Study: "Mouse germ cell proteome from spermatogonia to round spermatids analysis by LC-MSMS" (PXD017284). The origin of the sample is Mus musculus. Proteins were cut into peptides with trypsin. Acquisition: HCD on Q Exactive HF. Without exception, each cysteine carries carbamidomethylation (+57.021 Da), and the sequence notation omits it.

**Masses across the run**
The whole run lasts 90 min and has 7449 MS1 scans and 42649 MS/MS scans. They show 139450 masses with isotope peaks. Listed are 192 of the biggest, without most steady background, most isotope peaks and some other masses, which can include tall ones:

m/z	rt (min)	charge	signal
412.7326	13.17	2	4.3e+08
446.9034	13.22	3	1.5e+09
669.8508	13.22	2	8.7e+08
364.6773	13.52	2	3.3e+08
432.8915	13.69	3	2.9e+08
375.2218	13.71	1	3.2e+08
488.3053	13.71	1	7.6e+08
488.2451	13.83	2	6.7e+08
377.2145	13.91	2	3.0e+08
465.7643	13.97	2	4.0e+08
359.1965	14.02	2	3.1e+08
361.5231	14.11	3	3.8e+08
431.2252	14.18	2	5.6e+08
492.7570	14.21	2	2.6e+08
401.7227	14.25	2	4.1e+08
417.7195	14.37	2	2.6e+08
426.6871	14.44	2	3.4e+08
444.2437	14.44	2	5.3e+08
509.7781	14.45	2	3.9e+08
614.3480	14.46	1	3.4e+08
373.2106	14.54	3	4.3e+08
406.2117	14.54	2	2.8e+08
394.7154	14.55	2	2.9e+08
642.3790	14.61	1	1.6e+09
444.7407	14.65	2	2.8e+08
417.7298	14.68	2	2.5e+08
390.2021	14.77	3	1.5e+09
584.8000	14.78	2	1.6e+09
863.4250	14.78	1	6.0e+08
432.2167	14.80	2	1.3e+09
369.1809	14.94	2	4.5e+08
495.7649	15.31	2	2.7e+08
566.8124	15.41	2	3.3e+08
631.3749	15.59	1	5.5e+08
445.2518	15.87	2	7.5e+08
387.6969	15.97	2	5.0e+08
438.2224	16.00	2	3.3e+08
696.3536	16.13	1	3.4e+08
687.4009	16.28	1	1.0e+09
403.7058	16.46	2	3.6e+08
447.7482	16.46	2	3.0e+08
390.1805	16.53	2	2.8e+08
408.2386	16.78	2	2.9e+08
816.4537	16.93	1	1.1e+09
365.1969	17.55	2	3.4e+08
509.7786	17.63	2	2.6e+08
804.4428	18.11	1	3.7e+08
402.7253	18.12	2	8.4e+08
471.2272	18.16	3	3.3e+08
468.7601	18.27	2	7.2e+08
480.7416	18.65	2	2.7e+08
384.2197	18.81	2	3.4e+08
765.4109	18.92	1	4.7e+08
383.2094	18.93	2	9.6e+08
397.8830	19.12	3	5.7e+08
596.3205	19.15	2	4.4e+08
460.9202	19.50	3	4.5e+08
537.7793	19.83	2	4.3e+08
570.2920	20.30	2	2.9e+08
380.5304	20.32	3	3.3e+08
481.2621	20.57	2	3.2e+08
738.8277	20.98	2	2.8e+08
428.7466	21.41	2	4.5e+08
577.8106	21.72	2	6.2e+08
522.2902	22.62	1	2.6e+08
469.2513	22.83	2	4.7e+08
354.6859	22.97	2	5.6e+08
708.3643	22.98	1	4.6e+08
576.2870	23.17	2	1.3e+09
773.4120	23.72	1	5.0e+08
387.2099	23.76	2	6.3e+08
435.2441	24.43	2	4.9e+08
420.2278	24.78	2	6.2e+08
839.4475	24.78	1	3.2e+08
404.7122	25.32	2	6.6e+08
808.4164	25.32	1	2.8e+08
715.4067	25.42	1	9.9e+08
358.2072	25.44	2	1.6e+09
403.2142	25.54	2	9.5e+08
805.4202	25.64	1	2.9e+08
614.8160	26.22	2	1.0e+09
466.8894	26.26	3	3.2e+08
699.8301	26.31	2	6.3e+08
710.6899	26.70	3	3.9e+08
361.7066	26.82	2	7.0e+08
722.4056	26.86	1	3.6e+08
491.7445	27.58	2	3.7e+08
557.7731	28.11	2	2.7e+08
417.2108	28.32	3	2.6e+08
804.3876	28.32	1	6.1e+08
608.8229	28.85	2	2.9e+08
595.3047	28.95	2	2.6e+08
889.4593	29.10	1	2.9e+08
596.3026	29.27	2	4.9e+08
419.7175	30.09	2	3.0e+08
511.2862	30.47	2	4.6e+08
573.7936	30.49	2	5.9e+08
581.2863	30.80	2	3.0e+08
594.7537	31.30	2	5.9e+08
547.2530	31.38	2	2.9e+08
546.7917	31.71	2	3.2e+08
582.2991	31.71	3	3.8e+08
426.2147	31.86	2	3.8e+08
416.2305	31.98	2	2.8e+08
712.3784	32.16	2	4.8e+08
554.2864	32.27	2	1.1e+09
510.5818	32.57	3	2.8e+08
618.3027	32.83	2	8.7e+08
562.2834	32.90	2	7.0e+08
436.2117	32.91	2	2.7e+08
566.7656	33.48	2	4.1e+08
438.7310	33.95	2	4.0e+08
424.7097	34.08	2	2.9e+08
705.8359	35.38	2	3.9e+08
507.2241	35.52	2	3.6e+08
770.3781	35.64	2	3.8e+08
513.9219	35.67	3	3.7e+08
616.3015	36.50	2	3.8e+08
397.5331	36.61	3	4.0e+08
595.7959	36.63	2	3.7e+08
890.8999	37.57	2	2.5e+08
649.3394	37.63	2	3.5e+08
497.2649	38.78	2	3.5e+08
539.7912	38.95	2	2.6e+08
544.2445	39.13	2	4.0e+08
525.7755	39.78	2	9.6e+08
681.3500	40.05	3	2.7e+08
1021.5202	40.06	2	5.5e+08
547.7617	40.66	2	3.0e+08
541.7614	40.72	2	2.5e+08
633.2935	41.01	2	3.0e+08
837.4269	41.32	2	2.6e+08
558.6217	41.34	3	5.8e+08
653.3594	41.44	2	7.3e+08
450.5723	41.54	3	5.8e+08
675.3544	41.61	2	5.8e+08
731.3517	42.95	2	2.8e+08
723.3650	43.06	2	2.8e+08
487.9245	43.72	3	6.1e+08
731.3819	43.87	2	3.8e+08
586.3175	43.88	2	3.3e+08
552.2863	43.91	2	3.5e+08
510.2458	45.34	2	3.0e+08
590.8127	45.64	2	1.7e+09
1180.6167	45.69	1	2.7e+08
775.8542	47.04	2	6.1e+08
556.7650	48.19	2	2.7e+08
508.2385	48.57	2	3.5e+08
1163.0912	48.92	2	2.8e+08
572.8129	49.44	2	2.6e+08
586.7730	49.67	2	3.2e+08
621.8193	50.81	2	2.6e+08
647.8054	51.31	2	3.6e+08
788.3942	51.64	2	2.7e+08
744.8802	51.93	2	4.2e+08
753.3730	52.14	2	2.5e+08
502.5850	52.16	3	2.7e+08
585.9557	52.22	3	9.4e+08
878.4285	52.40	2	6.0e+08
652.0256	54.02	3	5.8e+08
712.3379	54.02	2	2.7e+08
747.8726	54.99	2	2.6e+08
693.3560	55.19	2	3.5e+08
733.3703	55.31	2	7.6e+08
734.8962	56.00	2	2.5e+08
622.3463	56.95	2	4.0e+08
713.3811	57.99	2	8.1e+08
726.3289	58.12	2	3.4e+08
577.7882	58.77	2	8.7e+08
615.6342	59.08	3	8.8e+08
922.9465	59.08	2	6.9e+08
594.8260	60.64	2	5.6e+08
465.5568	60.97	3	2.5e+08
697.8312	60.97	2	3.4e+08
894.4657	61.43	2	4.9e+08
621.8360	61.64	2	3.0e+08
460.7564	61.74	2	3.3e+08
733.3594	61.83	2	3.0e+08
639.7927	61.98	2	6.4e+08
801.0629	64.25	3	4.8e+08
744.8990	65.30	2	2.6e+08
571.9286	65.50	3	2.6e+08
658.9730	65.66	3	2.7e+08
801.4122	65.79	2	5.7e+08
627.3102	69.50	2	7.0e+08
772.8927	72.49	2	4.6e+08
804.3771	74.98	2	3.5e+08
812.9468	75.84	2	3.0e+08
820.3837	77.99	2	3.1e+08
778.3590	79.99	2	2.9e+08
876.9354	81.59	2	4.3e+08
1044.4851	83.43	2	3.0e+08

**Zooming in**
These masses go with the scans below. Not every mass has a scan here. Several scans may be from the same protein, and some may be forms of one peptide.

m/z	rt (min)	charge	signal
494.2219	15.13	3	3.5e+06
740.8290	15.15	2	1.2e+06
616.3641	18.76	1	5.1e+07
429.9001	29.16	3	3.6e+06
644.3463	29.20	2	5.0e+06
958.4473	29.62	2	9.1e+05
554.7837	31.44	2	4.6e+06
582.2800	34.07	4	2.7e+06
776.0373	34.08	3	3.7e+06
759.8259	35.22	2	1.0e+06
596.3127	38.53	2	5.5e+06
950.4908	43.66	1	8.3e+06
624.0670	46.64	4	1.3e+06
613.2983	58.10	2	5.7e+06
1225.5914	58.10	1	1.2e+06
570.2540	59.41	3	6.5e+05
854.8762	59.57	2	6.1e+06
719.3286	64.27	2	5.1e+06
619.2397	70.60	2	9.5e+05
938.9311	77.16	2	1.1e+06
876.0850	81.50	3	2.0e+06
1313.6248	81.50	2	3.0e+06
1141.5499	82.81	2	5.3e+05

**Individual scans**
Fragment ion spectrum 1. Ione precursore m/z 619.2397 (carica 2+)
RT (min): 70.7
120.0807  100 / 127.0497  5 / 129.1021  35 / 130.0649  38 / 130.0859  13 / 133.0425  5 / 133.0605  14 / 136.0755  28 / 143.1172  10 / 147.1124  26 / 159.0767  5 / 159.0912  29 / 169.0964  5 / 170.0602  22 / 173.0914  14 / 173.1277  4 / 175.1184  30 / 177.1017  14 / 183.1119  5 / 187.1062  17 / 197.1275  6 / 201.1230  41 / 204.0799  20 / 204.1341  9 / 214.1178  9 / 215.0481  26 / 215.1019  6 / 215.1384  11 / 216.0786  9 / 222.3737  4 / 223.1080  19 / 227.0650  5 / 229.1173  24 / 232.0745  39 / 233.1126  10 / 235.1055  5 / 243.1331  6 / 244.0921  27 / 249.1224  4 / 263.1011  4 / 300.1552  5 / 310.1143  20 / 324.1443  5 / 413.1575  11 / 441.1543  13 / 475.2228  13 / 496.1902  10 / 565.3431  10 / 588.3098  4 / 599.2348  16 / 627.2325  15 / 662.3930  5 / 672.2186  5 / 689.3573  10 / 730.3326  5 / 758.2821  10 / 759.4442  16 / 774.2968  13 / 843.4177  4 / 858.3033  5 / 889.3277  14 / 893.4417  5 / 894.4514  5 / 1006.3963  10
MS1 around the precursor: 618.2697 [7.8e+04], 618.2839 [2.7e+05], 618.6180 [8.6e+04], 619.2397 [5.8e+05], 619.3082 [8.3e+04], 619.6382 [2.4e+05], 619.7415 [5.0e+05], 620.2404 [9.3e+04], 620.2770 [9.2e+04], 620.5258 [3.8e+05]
Peptide: ACMGDHWFDV
Certainty: moderate, 65%
Next best: n/a
From: E3 ubiquitin-protein ligase parkin (Prkn, Q9WVS6), if the peptide is right
Matched peaks: 120.0807: immonium F | 232.0745: b2 | 159.0912: immonium W | 310.1143: int. GDH | 204.0799: a2 | 441.1543: int. MGDH | 233.1126: y2 | 1006.3963: y8 | 496.1902: int. GDHW | 215.1019: y2-18 | 858.3033: b7 | 672.2186: b6 | 133.0425: immonium C(cam)

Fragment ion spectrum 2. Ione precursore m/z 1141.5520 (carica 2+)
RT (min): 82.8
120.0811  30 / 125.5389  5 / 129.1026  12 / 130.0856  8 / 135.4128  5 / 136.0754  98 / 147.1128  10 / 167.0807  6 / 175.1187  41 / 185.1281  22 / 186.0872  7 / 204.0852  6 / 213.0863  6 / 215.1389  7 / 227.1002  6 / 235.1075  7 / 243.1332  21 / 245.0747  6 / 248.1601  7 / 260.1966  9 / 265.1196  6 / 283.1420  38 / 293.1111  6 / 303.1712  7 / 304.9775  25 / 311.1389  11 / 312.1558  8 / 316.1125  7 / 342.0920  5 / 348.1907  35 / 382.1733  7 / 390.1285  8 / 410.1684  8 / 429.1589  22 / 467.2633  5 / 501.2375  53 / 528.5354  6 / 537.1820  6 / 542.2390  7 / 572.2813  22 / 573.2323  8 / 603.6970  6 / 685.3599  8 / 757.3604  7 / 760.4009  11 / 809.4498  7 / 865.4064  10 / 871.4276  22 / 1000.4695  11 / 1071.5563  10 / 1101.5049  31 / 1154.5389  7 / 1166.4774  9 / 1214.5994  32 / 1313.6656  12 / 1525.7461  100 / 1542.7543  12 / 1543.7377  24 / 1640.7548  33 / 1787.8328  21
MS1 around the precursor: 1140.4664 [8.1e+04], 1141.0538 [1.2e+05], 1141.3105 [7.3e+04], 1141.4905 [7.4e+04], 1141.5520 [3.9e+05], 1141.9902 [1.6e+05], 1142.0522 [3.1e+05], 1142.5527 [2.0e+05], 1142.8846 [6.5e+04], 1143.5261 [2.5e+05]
Peptide: LAYFFDPDVLTEGELAPNDR
Certainty: very high, 99%
Next best: n/a
From: Terminal uridylyltransferase 7 (Tut7, Q5BLK4)
Matched peaks: 1525.7461: y14 | 136.0754: immonium Y | 501.2375: y4 | 175.1187: y1 | 283.1420: int. APN | 348.1907: b3 | 1640.7548: y15 | 1214.5994: y11 | 1101.5049: y10 | 120.0811: immonium F | 185.1281: b2 | 871.4276: y8 | 572.2813: y5 | 1787.8328: y16 | 243.1332: int. EL | 1313.6656: y12 | 311.1389: int. YF | 1000.4695: y9 | 573.2323: int. YFFD | 410.1684: int. FFD | 685.3599: y6 | 312.1558: int. PDV | 382.1733: int. AYF | 757.3604: b6 | 316.1125: int. EGE | 215.1389: int. LT | 235.1075: int. AY | 213.0863: int. DP

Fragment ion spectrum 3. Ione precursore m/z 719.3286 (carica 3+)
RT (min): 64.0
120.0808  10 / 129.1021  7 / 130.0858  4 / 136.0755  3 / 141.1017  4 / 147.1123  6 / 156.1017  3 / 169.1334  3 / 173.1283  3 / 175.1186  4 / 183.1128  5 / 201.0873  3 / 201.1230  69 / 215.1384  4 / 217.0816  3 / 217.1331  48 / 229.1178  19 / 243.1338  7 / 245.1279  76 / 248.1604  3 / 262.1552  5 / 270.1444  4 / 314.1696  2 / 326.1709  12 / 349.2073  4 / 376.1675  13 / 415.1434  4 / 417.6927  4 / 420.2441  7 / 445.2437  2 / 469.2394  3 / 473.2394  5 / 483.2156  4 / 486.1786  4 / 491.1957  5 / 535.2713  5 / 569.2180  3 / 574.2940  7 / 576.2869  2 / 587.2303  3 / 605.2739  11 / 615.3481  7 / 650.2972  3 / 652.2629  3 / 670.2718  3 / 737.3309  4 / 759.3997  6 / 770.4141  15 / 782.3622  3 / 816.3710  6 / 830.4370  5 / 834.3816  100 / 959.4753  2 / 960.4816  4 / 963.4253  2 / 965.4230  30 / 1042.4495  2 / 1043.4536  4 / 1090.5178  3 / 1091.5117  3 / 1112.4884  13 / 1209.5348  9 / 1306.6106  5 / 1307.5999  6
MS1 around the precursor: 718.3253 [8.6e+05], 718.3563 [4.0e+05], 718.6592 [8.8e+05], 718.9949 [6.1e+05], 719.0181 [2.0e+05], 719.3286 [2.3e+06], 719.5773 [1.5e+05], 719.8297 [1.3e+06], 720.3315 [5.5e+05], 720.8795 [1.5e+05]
Peptide: DLSSLEAMSEMEAGSPENKK selected as M+3
Certainty: high, 90%
Next best: n/a
From: Terminal uridylyltransferase 7 (Tut7, Q5BLK4)
Matched peaks: 201.1230: a2 | 229.1178: b2 | 129.1021: y1-18 | 615.3481: y5 | 147.1123: y1 | 759.3997: y7 | 830.4370: y8 | 1306.6106: y12 | 130.0858: y1-17 | 960.4816: y9 13C | 1091.5117: y10 13C | 1090.5178: y10 | 469.2394: int. PENK | 314.1696: int. LEA | 959.4753: y9

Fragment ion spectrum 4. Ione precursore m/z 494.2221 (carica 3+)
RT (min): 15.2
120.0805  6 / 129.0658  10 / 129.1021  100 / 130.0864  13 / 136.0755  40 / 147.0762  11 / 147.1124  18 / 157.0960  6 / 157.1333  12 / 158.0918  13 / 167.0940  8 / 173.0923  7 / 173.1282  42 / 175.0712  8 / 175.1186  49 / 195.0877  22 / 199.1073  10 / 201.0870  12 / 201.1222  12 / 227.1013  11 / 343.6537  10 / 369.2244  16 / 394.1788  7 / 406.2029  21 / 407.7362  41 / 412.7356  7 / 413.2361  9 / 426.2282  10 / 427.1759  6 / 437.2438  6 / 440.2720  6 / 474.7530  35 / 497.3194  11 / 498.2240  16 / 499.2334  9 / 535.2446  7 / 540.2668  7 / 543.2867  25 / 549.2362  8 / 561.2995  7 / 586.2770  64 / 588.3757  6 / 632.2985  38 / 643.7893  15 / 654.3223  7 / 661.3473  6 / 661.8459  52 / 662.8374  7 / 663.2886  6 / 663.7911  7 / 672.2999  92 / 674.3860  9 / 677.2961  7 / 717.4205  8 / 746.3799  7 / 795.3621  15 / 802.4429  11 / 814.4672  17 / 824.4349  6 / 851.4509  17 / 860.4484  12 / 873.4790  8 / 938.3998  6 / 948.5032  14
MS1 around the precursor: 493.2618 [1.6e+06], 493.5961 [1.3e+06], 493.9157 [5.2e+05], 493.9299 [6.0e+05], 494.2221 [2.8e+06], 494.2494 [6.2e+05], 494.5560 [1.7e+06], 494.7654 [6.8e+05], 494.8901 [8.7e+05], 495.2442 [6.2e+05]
Peptide: HGDGYRYPESGSR
Certainty: very high, 99%
Next best: n/a
From: ATP-dependent RNA helicase DDX42 (Ddx42, Q810A7)
Matched peaks: 672.2999: y12(2+) | 586.2770: y10(2+) | 175.1186: y1 | 136.0755: immonium Y | 632.2985: y6 | 195.0877: b2 | 406.2029: y4 | 795.3621: y7 | 643.7893: y11(2+) | 158.0918: y1-17 | 343.6537: b6(2+) | 167.0940: a2 | 663.7911: y12-17(2+) | 535.2446: y5 | 663.2886: y12-18(2+)

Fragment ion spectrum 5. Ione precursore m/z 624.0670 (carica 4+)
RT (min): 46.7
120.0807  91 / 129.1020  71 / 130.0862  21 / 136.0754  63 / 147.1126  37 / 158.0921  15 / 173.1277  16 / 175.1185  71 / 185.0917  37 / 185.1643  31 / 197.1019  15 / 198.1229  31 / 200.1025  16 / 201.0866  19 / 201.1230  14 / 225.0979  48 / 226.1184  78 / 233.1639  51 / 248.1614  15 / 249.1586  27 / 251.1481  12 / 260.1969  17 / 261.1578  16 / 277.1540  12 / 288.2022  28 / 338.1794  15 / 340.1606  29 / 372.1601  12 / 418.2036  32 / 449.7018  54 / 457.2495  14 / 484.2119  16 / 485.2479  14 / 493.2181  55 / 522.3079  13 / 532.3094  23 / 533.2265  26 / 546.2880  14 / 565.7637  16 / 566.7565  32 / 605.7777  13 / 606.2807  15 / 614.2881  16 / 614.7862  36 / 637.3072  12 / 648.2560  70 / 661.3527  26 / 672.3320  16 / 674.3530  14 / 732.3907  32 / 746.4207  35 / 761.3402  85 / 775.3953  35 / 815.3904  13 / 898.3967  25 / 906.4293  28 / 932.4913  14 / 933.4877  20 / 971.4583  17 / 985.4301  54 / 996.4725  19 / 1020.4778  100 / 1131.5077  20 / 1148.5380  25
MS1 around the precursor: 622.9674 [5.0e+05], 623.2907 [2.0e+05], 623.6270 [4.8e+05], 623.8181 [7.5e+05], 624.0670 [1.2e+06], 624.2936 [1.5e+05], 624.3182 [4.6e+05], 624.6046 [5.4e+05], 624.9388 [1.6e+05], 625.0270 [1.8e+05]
Peptide: YKTEKEEDHISISSLAEGNITK selected as M+1
Certainty: high, 90%
Next best: n/a
From: X-ray repair cross-complementing protein 5 (Xrcc5, P27641)
Matched peaks: 129.1020: y1-18 | 136.0754: immonium Y | 147.1126: y1 | 732.3907: y7 | 661.3527: y6 | 532.3094: y5 | 130.0862: y1-17 | 248.1614: y2 | 815.3904: b14-18(2+) | 637.3072: b10(2+)

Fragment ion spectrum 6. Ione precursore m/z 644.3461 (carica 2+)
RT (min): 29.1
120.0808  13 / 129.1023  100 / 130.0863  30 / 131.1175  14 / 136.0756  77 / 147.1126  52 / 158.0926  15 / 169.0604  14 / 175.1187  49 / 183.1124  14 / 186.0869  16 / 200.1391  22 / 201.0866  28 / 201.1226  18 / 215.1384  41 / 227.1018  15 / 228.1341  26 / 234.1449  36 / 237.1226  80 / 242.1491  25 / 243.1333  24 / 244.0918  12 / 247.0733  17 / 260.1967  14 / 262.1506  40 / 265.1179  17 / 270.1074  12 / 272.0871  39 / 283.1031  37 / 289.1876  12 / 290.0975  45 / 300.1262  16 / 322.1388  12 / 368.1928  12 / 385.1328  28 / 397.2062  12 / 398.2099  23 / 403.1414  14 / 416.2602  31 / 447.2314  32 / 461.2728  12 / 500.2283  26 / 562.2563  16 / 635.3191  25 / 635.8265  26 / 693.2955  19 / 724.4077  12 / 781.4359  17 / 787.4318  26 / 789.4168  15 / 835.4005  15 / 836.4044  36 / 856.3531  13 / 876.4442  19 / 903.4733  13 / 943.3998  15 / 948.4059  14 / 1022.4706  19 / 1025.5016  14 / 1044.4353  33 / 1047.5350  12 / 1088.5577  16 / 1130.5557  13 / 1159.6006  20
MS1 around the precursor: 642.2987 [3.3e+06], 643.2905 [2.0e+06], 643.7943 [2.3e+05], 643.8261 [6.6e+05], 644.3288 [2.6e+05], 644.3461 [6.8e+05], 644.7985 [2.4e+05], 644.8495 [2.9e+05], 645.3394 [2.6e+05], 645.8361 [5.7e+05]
Peptide: KANAEELASNLK
Certainty: high, 90%
Next best: n/a
From: ATP-dependent RNA helicase DDX42 (Ddx42, Q810A7)
Matched peaks: 129.1023: y1-18 | 147.1126: y1 | 130.0863: y1-17 | 200.1391: b2 | 1159.6006: y11 | 1088.5577: y10 | 260.1967: y2 | 183.1124: b2-17 | 903.4733: y8 | 461.2728: y4 | 368.1928: b4-17

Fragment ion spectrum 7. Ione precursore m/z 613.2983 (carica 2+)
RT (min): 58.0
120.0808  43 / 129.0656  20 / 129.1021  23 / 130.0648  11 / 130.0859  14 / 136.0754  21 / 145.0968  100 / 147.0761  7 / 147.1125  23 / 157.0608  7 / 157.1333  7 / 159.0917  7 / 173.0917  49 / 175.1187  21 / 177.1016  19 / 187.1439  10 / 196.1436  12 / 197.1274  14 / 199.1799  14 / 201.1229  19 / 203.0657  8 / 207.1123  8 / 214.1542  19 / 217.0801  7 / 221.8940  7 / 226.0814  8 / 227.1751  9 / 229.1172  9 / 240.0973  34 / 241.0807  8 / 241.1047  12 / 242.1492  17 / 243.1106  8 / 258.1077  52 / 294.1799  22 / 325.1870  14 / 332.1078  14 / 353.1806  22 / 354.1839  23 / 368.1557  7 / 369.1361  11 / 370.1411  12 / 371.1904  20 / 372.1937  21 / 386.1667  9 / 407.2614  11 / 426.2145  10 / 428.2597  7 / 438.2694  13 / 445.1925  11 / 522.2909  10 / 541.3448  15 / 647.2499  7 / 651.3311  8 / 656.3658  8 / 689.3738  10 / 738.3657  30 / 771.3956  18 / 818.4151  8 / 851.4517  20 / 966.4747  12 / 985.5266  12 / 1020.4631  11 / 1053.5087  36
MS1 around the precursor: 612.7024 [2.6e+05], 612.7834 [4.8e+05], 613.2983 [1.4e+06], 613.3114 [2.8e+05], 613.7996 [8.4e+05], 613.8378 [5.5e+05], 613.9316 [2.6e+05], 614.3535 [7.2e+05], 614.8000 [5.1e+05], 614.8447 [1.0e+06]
Peptide: TASDLSEDLFK
Certainty: very high, 99%
Next best: n/a
From: RNA polymerase-associated protein RTF1 homolog (Rtf1, A2AQ19)
Matched peaks: 145.0968: a2 | 173.0917: b2 | 120.0808: immonium F | 1053.5087: y9 | 738.3657: y6 | 129.1021: y1-18 | 147.1125: y1 | 294.1799: y2 | 851.4517: y7 | 130.0859: y1-17 | 332.1078: int. SED | 966.4747: y8 | 445.1925: int. DLSE | 407.2614: y3 | 522.2909: y4 | 651.3311: y5

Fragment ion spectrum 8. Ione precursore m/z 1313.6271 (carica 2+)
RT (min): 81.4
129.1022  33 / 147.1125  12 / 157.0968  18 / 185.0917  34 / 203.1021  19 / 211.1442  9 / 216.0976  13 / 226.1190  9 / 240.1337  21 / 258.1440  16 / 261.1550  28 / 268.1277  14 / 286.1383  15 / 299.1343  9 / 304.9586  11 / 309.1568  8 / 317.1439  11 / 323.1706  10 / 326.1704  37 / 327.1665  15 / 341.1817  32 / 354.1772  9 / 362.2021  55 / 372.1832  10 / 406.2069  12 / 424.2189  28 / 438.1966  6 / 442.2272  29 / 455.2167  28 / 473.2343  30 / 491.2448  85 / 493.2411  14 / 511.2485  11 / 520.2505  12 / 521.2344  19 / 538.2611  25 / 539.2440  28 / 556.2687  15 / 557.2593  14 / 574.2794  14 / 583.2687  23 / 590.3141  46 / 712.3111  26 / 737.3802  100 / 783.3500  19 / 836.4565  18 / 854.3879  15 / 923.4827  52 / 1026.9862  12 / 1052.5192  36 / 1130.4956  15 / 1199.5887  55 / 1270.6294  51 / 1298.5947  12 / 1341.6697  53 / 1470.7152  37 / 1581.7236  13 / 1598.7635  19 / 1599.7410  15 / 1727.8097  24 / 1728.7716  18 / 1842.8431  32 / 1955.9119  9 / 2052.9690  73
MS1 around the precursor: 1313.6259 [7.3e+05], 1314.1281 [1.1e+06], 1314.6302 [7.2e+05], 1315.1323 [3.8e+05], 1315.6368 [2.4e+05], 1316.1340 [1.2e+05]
Peptide: GVTTTNPLDEQEAAFESVFVETNK
Certainty: very high, 99%
Next best: n/a
From: Peroxisomal membrane protein PEX13 (Pex13, Q9D0K1)
Matched peaks: 737.3802: y6 | 491.2448: y4 | 2052.9690: y18 | 362.2021: y3 | 1199.5887: y10 | 1341.6697: y12 | 923.4827: y8 | 1270.6294: y11 | 590.3141: y5 | 326.1704: int. PLD | 1470.7152: y13 | 1052.5192: y9 | 185.0917: int. TT-18 | 129.1022: a2 | 1842.8431: y16 | 341.1817: b4-18 | 473.2343: y4-18 | 442.2272: b5-18 | 261.1550: y2 | 712.3111: int. PLDEQE | 1727.8097: y15 | 583.2687: int. PLDEQ | 240.1337: b3-18 | 1598.7635: y14 | 203.1021: int. TT | 836.4565: y7 | 157.0968: b2 | 258.1440: b3 | 556.2687: b6-18 | 557.2593: b6-17 | 574.2794: b6 | 216.0976: int. TN | 1581.7236: y14-17 | 147.1125: y1 | 1026.9862: y18(2+) | 317.1439: int. TTN | 1955.9119: y17 | 299.1343: int. TTN-18 | 211.1442: int. PL

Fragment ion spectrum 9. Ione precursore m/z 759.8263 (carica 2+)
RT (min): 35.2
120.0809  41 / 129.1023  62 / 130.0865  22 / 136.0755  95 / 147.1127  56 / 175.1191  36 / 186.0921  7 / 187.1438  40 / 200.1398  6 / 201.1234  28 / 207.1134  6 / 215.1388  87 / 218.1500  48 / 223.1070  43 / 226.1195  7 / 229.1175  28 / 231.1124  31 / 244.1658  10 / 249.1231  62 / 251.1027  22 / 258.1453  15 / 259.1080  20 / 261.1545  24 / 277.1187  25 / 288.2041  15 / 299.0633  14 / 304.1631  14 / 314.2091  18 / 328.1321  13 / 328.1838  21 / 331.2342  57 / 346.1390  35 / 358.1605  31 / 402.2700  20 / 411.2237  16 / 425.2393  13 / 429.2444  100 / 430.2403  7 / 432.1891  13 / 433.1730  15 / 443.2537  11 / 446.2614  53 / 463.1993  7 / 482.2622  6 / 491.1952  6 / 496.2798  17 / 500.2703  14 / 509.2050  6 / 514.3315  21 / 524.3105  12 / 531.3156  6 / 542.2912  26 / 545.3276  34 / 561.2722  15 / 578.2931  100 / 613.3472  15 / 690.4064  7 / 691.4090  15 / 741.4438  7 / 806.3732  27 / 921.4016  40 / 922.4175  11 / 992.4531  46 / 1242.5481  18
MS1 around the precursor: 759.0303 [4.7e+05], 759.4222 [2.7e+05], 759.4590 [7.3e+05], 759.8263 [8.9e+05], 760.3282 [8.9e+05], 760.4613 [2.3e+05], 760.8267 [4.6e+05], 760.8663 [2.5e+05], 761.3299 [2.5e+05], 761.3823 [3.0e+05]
Peptide: EFSYADGGNPGYNK
Certainty: very high, 99%
Next best: n/a
From: ATP-binding cassette sub-family A member 17 (Abca17, E9PX95)
Matched peaks: 578.2931: y5 | 136.0755: immonium Y | 249.1231: a2 | 129.1023: y1-18 | 147.1127: y1 | 992.4531: y10 | 120.0809: immonium F | 921.4016: y9 | 346.1390: b3-18 | 806.3732: y8 | 277.1187: b2 | 261.1545: y2 | 130.0865: y1-17 | 259.1080: b2-18 | 1242.5481: y12 | 561.2722: y5-17 | 432.1891: int. NPGY | 509.2050: b4-18

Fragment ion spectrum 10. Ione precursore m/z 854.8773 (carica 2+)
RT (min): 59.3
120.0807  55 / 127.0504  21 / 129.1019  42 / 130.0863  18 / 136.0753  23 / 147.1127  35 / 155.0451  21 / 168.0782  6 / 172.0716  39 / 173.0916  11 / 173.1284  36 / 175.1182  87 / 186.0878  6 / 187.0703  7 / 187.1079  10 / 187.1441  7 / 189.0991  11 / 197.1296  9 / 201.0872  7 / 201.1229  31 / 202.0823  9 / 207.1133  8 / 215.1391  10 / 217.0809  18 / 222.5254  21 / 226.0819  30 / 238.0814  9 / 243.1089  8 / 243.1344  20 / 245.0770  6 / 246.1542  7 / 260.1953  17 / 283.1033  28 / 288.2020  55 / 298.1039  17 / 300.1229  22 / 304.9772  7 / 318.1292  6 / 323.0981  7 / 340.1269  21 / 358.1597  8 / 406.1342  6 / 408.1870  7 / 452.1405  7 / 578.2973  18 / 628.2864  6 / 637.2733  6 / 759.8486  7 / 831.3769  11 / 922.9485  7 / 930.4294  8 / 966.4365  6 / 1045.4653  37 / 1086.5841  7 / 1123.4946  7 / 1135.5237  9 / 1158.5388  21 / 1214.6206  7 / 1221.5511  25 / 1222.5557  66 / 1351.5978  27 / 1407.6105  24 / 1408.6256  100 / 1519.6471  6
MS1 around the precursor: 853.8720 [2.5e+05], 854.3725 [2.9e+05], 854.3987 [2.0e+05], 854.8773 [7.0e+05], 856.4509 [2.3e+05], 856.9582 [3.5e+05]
Peptide: NSDSFIDVDADFHAR
Certainty: very high, 99%
Next best: n/a
From: Terminal uridylyltransferase 7 (Tut7, Q5BLK4)
Matched peaks: 175.1182: y1 | 120.0807: immonium F | 1045.4653: y9 | 1158.5388: y10 | 831.3769: y7 | 202.0823: b2 | 930.4294: y8 | 246.1542: y2 | 628.2864: y5-17

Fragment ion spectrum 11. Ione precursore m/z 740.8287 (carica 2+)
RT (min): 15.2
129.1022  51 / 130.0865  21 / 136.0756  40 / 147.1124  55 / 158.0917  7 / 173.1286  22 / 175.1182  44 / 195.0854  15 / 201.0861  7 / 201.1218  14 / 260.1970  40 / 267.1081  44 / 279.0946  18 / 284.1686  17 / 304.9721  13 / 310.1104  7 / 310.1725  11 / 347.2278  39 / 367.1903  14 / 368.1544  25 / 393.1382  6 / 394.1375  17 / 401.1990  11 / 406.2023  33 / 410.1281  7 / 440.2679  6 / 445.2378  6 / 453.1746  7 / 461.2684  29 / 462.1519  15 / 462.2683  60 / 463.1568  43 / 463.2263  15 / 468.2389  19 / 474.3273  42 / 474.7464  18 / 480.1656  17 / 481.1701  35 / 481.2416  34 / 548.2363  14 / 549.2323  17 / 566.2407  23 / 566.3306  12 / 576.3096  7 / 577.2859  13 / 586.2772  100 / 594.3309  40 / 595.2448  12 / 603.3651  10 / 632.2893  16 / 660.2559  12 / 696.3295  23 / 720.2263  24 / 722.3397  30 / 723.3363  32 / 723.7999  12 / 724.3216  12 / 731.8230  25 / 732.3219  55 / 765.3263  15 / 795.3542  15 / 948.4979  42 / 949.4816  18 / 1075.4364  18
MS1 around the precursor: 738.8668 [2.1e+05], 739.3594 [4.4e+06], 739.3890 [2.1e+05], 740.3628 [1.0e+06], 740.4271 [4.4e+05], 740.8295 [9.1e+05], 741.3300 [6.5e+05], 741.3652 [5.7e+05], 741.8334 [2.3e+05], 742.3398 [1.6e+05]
Same neutral mass as scan 4, at another charge and at about the same time. The peaks in common include that scan's b2, y1, y4, y6, y7 and y10(2+).
Peptide: HGDGYRYPESGSR
Certainty: very high, 99%
Next best: n/a
From: ATP-dependent RNA helicase DDX42 (Ddx42, Q810A7)
Matched peaks: 586.2772: y10(2+) | 732.3219: p-17(2+) | 175.1182: y1 | 136.0756: immonium Y | 406.2023: y4 | 731.8230: p-18(2+) | 1075.4364: b9 | 632.2893: y6 | 795.3542: y7 | 195.0854: b2 | 310.1104: b3 | 158.0917: y1-17 | 393.1382: int. GDGY

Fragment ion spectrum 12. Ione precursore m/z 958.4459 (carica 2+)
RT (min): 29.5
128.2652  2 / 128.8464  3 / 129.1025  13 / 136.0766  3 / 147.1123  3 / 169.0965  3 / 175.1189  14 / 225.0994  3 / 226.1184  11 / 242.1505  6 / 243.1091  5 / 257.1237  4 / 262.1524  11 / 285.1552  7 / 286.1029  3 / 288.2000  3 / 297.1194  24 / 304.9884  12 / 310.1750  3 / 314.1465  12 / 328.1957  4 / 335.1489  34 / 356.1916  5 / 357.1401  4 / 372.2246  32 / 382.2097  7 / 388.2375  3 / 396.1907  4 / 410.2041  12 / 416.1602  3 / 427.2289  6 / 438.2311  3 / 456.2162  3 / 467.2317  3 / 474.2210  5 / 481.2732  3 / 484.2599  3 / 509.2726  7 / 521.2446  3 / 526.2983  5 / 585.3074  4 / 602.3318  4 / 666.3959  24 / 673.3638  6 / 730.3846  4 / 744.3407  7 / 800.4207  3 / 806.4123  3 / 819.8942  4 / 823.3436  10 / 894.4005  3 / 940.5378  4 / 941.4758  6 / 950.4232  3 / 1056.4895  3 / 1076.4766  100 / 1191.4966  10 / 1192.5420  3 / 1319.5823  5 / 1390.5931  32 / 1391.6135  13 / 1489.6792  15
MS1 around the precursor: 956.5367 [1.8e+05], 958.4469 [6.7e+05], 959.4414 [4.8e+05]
Peptide: LGNAAVAQDPGVQTSGDCR
Certainty: very high, 99%
Next best: n/a
From: Terminal uridylyltransferase 7 (Tut7, Q5BLK4)
Matched peaks: 1076.4766: y10 | 335.1489: y2 | 1390.5931: y13 | 1489.6792: y14 | 175.1189: y1 | 314.1465: int. GNAA | 410.2041: b5-17 | 823.3436: y7 | 1191.4966: y11 | 285.1552: b3 | 509.2726: b6-17 | 382.2097: int. PGVQ | 242.1505: int. AAV | 427.2289: b5 | 356.1916: b4 | 243.1091: int. GNA | 526.2983: b6 | 257.1237: int. NAA | 328.1957: a4

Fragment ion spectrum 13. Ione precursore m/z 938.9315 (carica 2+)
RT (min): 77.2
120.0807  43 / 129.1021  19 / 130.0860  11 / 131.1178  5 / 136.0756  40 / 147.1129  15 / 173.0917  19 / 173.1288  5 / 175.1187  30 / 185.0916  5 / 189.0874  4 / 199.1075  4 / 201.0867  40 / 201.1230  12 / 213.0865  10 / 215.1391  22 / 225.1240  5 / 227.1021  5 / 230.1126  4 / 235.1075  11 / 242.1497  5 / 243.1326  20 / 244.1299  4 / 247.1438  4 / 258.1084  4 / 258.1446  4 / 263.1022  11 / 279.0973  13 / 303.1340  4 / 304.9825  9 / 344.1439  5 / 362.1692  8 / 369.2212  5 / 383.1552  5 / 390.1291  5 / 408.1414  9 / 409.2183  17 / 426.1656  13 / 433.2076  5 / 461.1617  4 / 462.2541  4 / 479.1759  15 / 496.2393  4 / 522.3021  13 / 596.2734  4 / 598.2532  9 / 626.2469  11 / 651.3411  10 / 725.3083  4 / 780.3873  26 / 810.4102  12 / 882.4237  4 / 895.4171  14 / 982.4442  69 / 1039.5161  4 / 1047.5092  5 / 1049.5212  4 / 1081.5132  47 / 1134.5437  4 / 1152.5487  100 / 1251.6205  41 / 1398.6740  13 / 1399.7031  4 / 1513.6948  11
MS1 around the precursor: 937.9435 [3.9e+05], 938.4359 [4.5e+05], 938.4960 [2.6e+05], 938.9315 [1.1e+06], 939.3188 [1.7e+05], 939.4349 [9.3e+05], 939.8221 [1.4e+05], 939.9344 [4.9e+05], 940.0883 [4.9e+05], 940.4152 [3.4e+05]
Peptide: AEYDFVAVSDEEISFR
Certainty: very high, 99%
Next best: n/a
From: Peroxisomal membrane protein PEX13 (Pex13, Q9D0K1)
Matched peaks: 1152.5487: y10 | 982.4442: b9 | 1081.5132: y9 | 120.0807: immonium F | 1251.6205: y11 | 201.0867: b2 | 136.0756: immonium Y | 175.1187: y1 | 780.3873: y6 | 215.1391: int. EI-28 | 243.1326: int. EI | 173.0917: a2 | 409.2183: y3 | 479.1759: b4 | 895.4171: b8 | 522.3021: y4 | 426.1656: int. YDF | 1398.6740: y12 | 279.0973: int. YD | 201.1230: int. IS | 263.1022: int. DF | 626.2469: b5 | 235.1075: int. SF | 651.3411: y5 | 598.2532: a5 | 408.1414: int. EYD | 362.1692: int. DFV | 433.2076: int. DFVA | 173.1288: int. IS-28 | 390.1291: int. EYD-18 | 225.1240: int. EI-18 | 461.1617: b4-18 | 258.1446: int. AVS | 1134.5437: y10-18 | 247.1438: int. FV | 725.3083: b6

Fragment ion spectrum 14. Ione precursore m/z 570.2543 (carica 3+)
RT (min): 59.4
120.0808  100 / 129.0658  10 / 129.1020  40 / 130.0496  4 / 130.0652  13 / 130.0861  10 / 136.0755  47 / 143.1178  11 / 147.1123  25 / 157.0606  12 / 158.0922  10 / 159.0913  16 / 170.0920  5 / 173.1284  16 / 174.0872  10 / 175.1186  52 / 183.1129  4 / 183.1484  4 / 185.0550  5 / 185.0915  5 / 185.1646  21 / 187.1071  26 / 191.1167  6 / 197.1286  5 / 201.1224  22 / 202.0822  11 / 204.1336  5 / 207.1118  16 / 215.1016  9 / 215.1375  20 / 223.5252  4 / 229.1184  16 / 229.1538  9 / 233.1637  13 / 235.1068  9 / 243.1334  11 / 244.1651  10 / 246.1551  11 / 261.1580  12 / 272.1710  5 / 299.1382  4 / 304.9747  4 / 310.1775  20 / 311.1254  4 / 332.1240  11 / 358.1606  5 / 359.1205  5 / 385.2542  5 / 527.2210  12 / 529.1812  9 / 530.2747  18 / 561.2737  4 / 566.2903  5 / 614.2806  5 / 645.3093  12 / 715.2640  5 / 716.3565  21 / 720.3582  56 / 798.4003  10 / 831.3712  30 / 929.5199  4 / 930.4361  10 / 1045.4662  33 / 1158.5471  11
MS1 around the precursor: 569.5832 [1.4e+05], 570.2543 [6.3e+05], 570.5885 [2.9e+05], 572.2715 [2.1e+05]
Same neutral mass as scan 10, at another charge and at about the same time. Recurring here: scan 10's b2, y1, y2, y7, y8, y9 and y10.
Peptide: NSDSFIDVDADFHAR
Certainty: very high, 99%
Next best: n/a
From: Terminal uridylyltransferase 7 (Tut7, Q5BLK4)
Matched peaks: 120.0808: immonium F | 175.1186: y1 | 1045.4662: y9 | 831.3712: y7 | 530.2747: y4 | 645.3093: y5 | 1158.5471: y10 | 202.0822: b2 | 246.1551: y2 | 174.0872: a2 | 930.4361: y8 | 158.0922: y1-17 | 185.0550: b2-17

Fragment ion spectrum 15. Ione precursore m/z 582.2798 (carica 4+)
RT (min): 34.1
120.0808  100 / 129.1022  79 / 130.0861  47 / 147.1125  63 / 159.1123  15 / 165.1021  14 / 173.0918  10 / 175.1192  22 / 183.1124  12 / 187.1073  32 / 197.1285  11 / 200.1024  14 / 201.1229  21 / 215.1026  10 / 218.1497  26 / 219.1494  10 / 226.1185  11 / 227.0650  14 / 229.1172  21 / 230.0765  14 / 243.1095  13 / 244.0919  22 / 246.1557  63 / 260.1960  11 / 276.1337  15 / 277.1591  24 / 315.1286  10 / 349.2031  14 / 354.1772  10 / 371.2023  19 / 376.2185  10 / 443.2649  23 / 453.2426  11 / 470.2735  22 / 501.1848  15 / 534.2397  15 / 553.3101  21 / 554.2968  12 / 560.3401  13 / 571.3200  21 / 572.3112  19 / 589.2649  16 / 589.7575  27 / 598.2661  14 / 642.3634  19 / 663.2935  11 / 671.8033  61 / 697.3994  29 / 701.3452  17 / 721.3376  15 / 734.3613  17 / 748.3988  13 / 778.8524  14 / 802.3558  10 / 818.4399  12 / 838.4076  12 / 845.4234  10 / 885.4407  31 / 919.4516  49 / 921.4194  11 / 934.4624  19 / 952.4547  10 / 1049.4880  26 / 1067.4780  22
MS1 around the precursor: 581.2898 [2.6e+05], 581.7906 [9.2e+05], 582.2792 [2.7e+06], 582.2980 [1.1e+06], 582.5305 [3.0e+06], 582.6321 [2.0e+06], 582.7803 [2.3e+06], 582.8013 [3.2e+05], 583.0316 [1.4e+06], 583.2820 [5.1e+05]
Peptide: KNQVTAQDVFQDNHEEGPAAK
Certainty: very high, 99%
Next best: n/a
From: X-ray repair cross-complementing protein 5 (Xrcc5, P27641)
Matched peaks: 120.0808: immonium F | 129.1022: y1-18 | 147.1125: y1 | 671.8033: y12(2+) | 130.0861: y1-17 | 187.1073: int. DV-28 | 885.4407: b8 | 589.7575: y11-17(2+) | 218.1497: y2 | 277.1591: b5-18(2+) | 443.2649: y5 | 470.2735: b4 | 244.0919: int. QD | 1067.4780: y10 | 553.3101: b5-18 | 201.1229: y2-17 | 571.3200: b5 | 642.3634: b6 | 572.3112: y6 | 371.2023: b3 | 701.3452: y7 | 589.2649: y11-18(2+) | 721.3376: y13(2+) | 534.2397: y10(2+) | 276.1337: int. FQ | 598.2661: y11(2+) | 230.0765: int. DN | 778.8524: y14(2+) | 200.1024: int. AQ | 243.1095: int. NQ | 838.4076: y8 | 554.2968: b5-17 | 226.1185: b2-17 | 453.2426: b4-17 | 663.2935: y12-17(2+) | 952.4547: y9 | 315.1286: int. AQD | 173.0918: int. TA | 215.1026: int. DV | 354.1772: b3-17

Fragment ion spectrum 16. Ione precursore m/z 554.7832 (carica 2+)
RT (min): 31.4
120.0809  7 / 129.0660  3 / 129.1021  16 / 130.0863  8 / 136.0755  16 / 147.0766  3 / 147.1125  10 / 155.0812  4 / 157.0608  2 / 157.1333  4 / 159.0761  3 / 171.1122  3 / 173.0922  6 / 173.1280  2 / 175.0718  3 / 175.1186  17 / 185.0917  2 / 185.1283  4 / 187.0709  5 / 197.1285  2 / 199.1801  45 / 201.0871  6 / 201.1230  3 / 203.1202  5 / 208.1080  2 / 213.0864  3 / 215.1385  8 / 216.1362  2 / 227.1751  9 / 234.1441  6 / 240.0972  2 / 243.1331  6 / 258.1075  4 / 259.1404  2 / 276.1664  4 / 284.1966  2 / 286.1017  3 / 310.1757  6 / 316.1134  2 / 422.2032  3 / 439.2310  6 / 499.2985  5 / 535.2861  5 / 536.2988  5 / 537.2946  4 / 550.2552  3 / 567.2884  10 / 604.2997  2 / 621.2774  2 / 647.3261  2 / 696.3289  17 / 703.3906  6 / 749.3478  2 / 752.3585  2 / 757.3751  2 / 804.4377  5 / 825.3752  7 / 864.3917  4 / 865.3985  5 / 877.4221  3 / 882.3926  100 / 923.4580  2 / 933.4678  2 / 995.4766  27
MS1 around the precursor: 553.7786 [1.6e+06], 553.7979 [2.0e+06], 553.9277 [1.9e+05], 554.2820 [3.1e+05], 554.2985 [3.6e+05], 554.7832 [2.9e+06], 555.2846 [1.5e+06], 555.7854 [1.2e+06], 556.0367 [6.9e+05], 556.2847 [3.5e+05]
Peptide: ILGEEQYTR
Certainty: very high, 99%
Next best: n/a
From: E3 ubiquitin-protein ligase parkin (Prkn, Q9WVS6)
Matched peaks: 882.3926: y7 | 199.1801: a2 | 995.4766: y8 | 696.3289: y5 | 175.1186: y1 | 136.0755: immonium Y | 567.2884: y4 | 227.1751: b2 | 825.3752: y6 | 439.2310: y3 | 187.0709: int. GE | 276.1664: y2 | 864.3917: y7-18 | 258.1075: int. EQ | 171.1122: int. LG | 422.2032: y3-17 | 159.0761: int. GE-28 | 240.0972: int. EQ-18 | 284.1966: b3 | 259.1404: y2-17 | 316.1134: int. GEE

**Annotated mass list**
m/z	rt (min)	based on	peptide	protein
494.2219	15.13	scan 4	HGDGYRYPESGSR	Ddx42
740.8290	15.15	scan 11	HGDGYRYPESGSR	Ddx42
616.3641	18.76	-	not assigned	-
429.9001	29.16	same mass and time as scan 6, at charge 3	KANAEELASNLK	Ddx42
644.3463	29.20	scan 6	KANAEELASNLK	Ddx42
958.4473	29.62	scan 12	LGNAAVAQDPGVQTSGDCR	Tut7
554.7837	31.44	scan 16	ILGEEQYTR	Prkn
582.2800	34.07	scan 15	KNQVTAQDVFQDNHEEGPAAK	Xrcc5
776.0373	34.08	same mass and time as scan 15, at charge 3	KNQVTAQDVFQDNHEEGPAAK	Xrcc5
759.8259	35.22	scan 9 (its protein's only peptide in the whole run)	EFSYADGGNPGYNK	Abca17 (rests on one peptide)
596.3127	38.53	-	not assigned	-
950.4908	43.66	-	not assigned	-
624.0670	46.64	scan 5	YKTEKEEDHISISSLAEGNITK selected as M+1	Xrcc5
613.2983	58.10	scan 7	TASDLSEDLFK	Rtf1
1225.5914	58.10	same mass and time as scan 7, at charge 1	TASDLSEDLFK	Rtf1
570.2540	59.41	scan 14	NSDSFIDVDADFHAR	Tut7
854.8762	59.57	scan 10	NSDSFIDVDADFHAR	Tut7
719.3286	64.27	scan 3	DLSSLEAMSEMEAGSPENKK selected as M+3	Tut7
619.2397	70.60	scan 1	ACMGDHWFDV (uncertain)	Prkn, if the peptide is right
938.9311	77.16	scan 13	AEYDFVAVSDEEISFR	Pex13
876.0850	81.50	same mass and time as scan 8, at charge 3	GVTTTNPLDEQEAAFESVFVETNK	Pex13
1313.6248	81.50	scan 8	GVTTTNPLDEQEAAFESVFVETNK	Pex13
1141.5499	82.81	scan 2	LAYFFDPDVLTEGELAPNDR	Tut7

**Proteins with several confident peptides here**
- Scans 2, 3, 10, 12 and 14: 4 peptides of Terminal uridylyltransferase 7 (Tut7, Q5BLK4). These scans cover residues 158-177, 378-392, 672-690 and 1322-1341 of its 1491 residues.
- Scans 4, 6 and 11: 2 peptides of ATP-dependent RNA helicase DDX42 (Ddx42, Q810A7). These scans cover residues 508-519 and 835-847 of its 929 residues.
- Scans 5 and 15: 2 peptides of X-ray repair cross-complementing protein 5 (Xrcc5, P27641). These scans cover residues 546-566 and 568-589 of its 732 residues.
- Scans 8 and 13: 2 peptides of Peroxisomal membrane protein PEX13 (Pex13, Q9D0K1). These scans cover residues 281-296 and 365-388 of its 405 residues.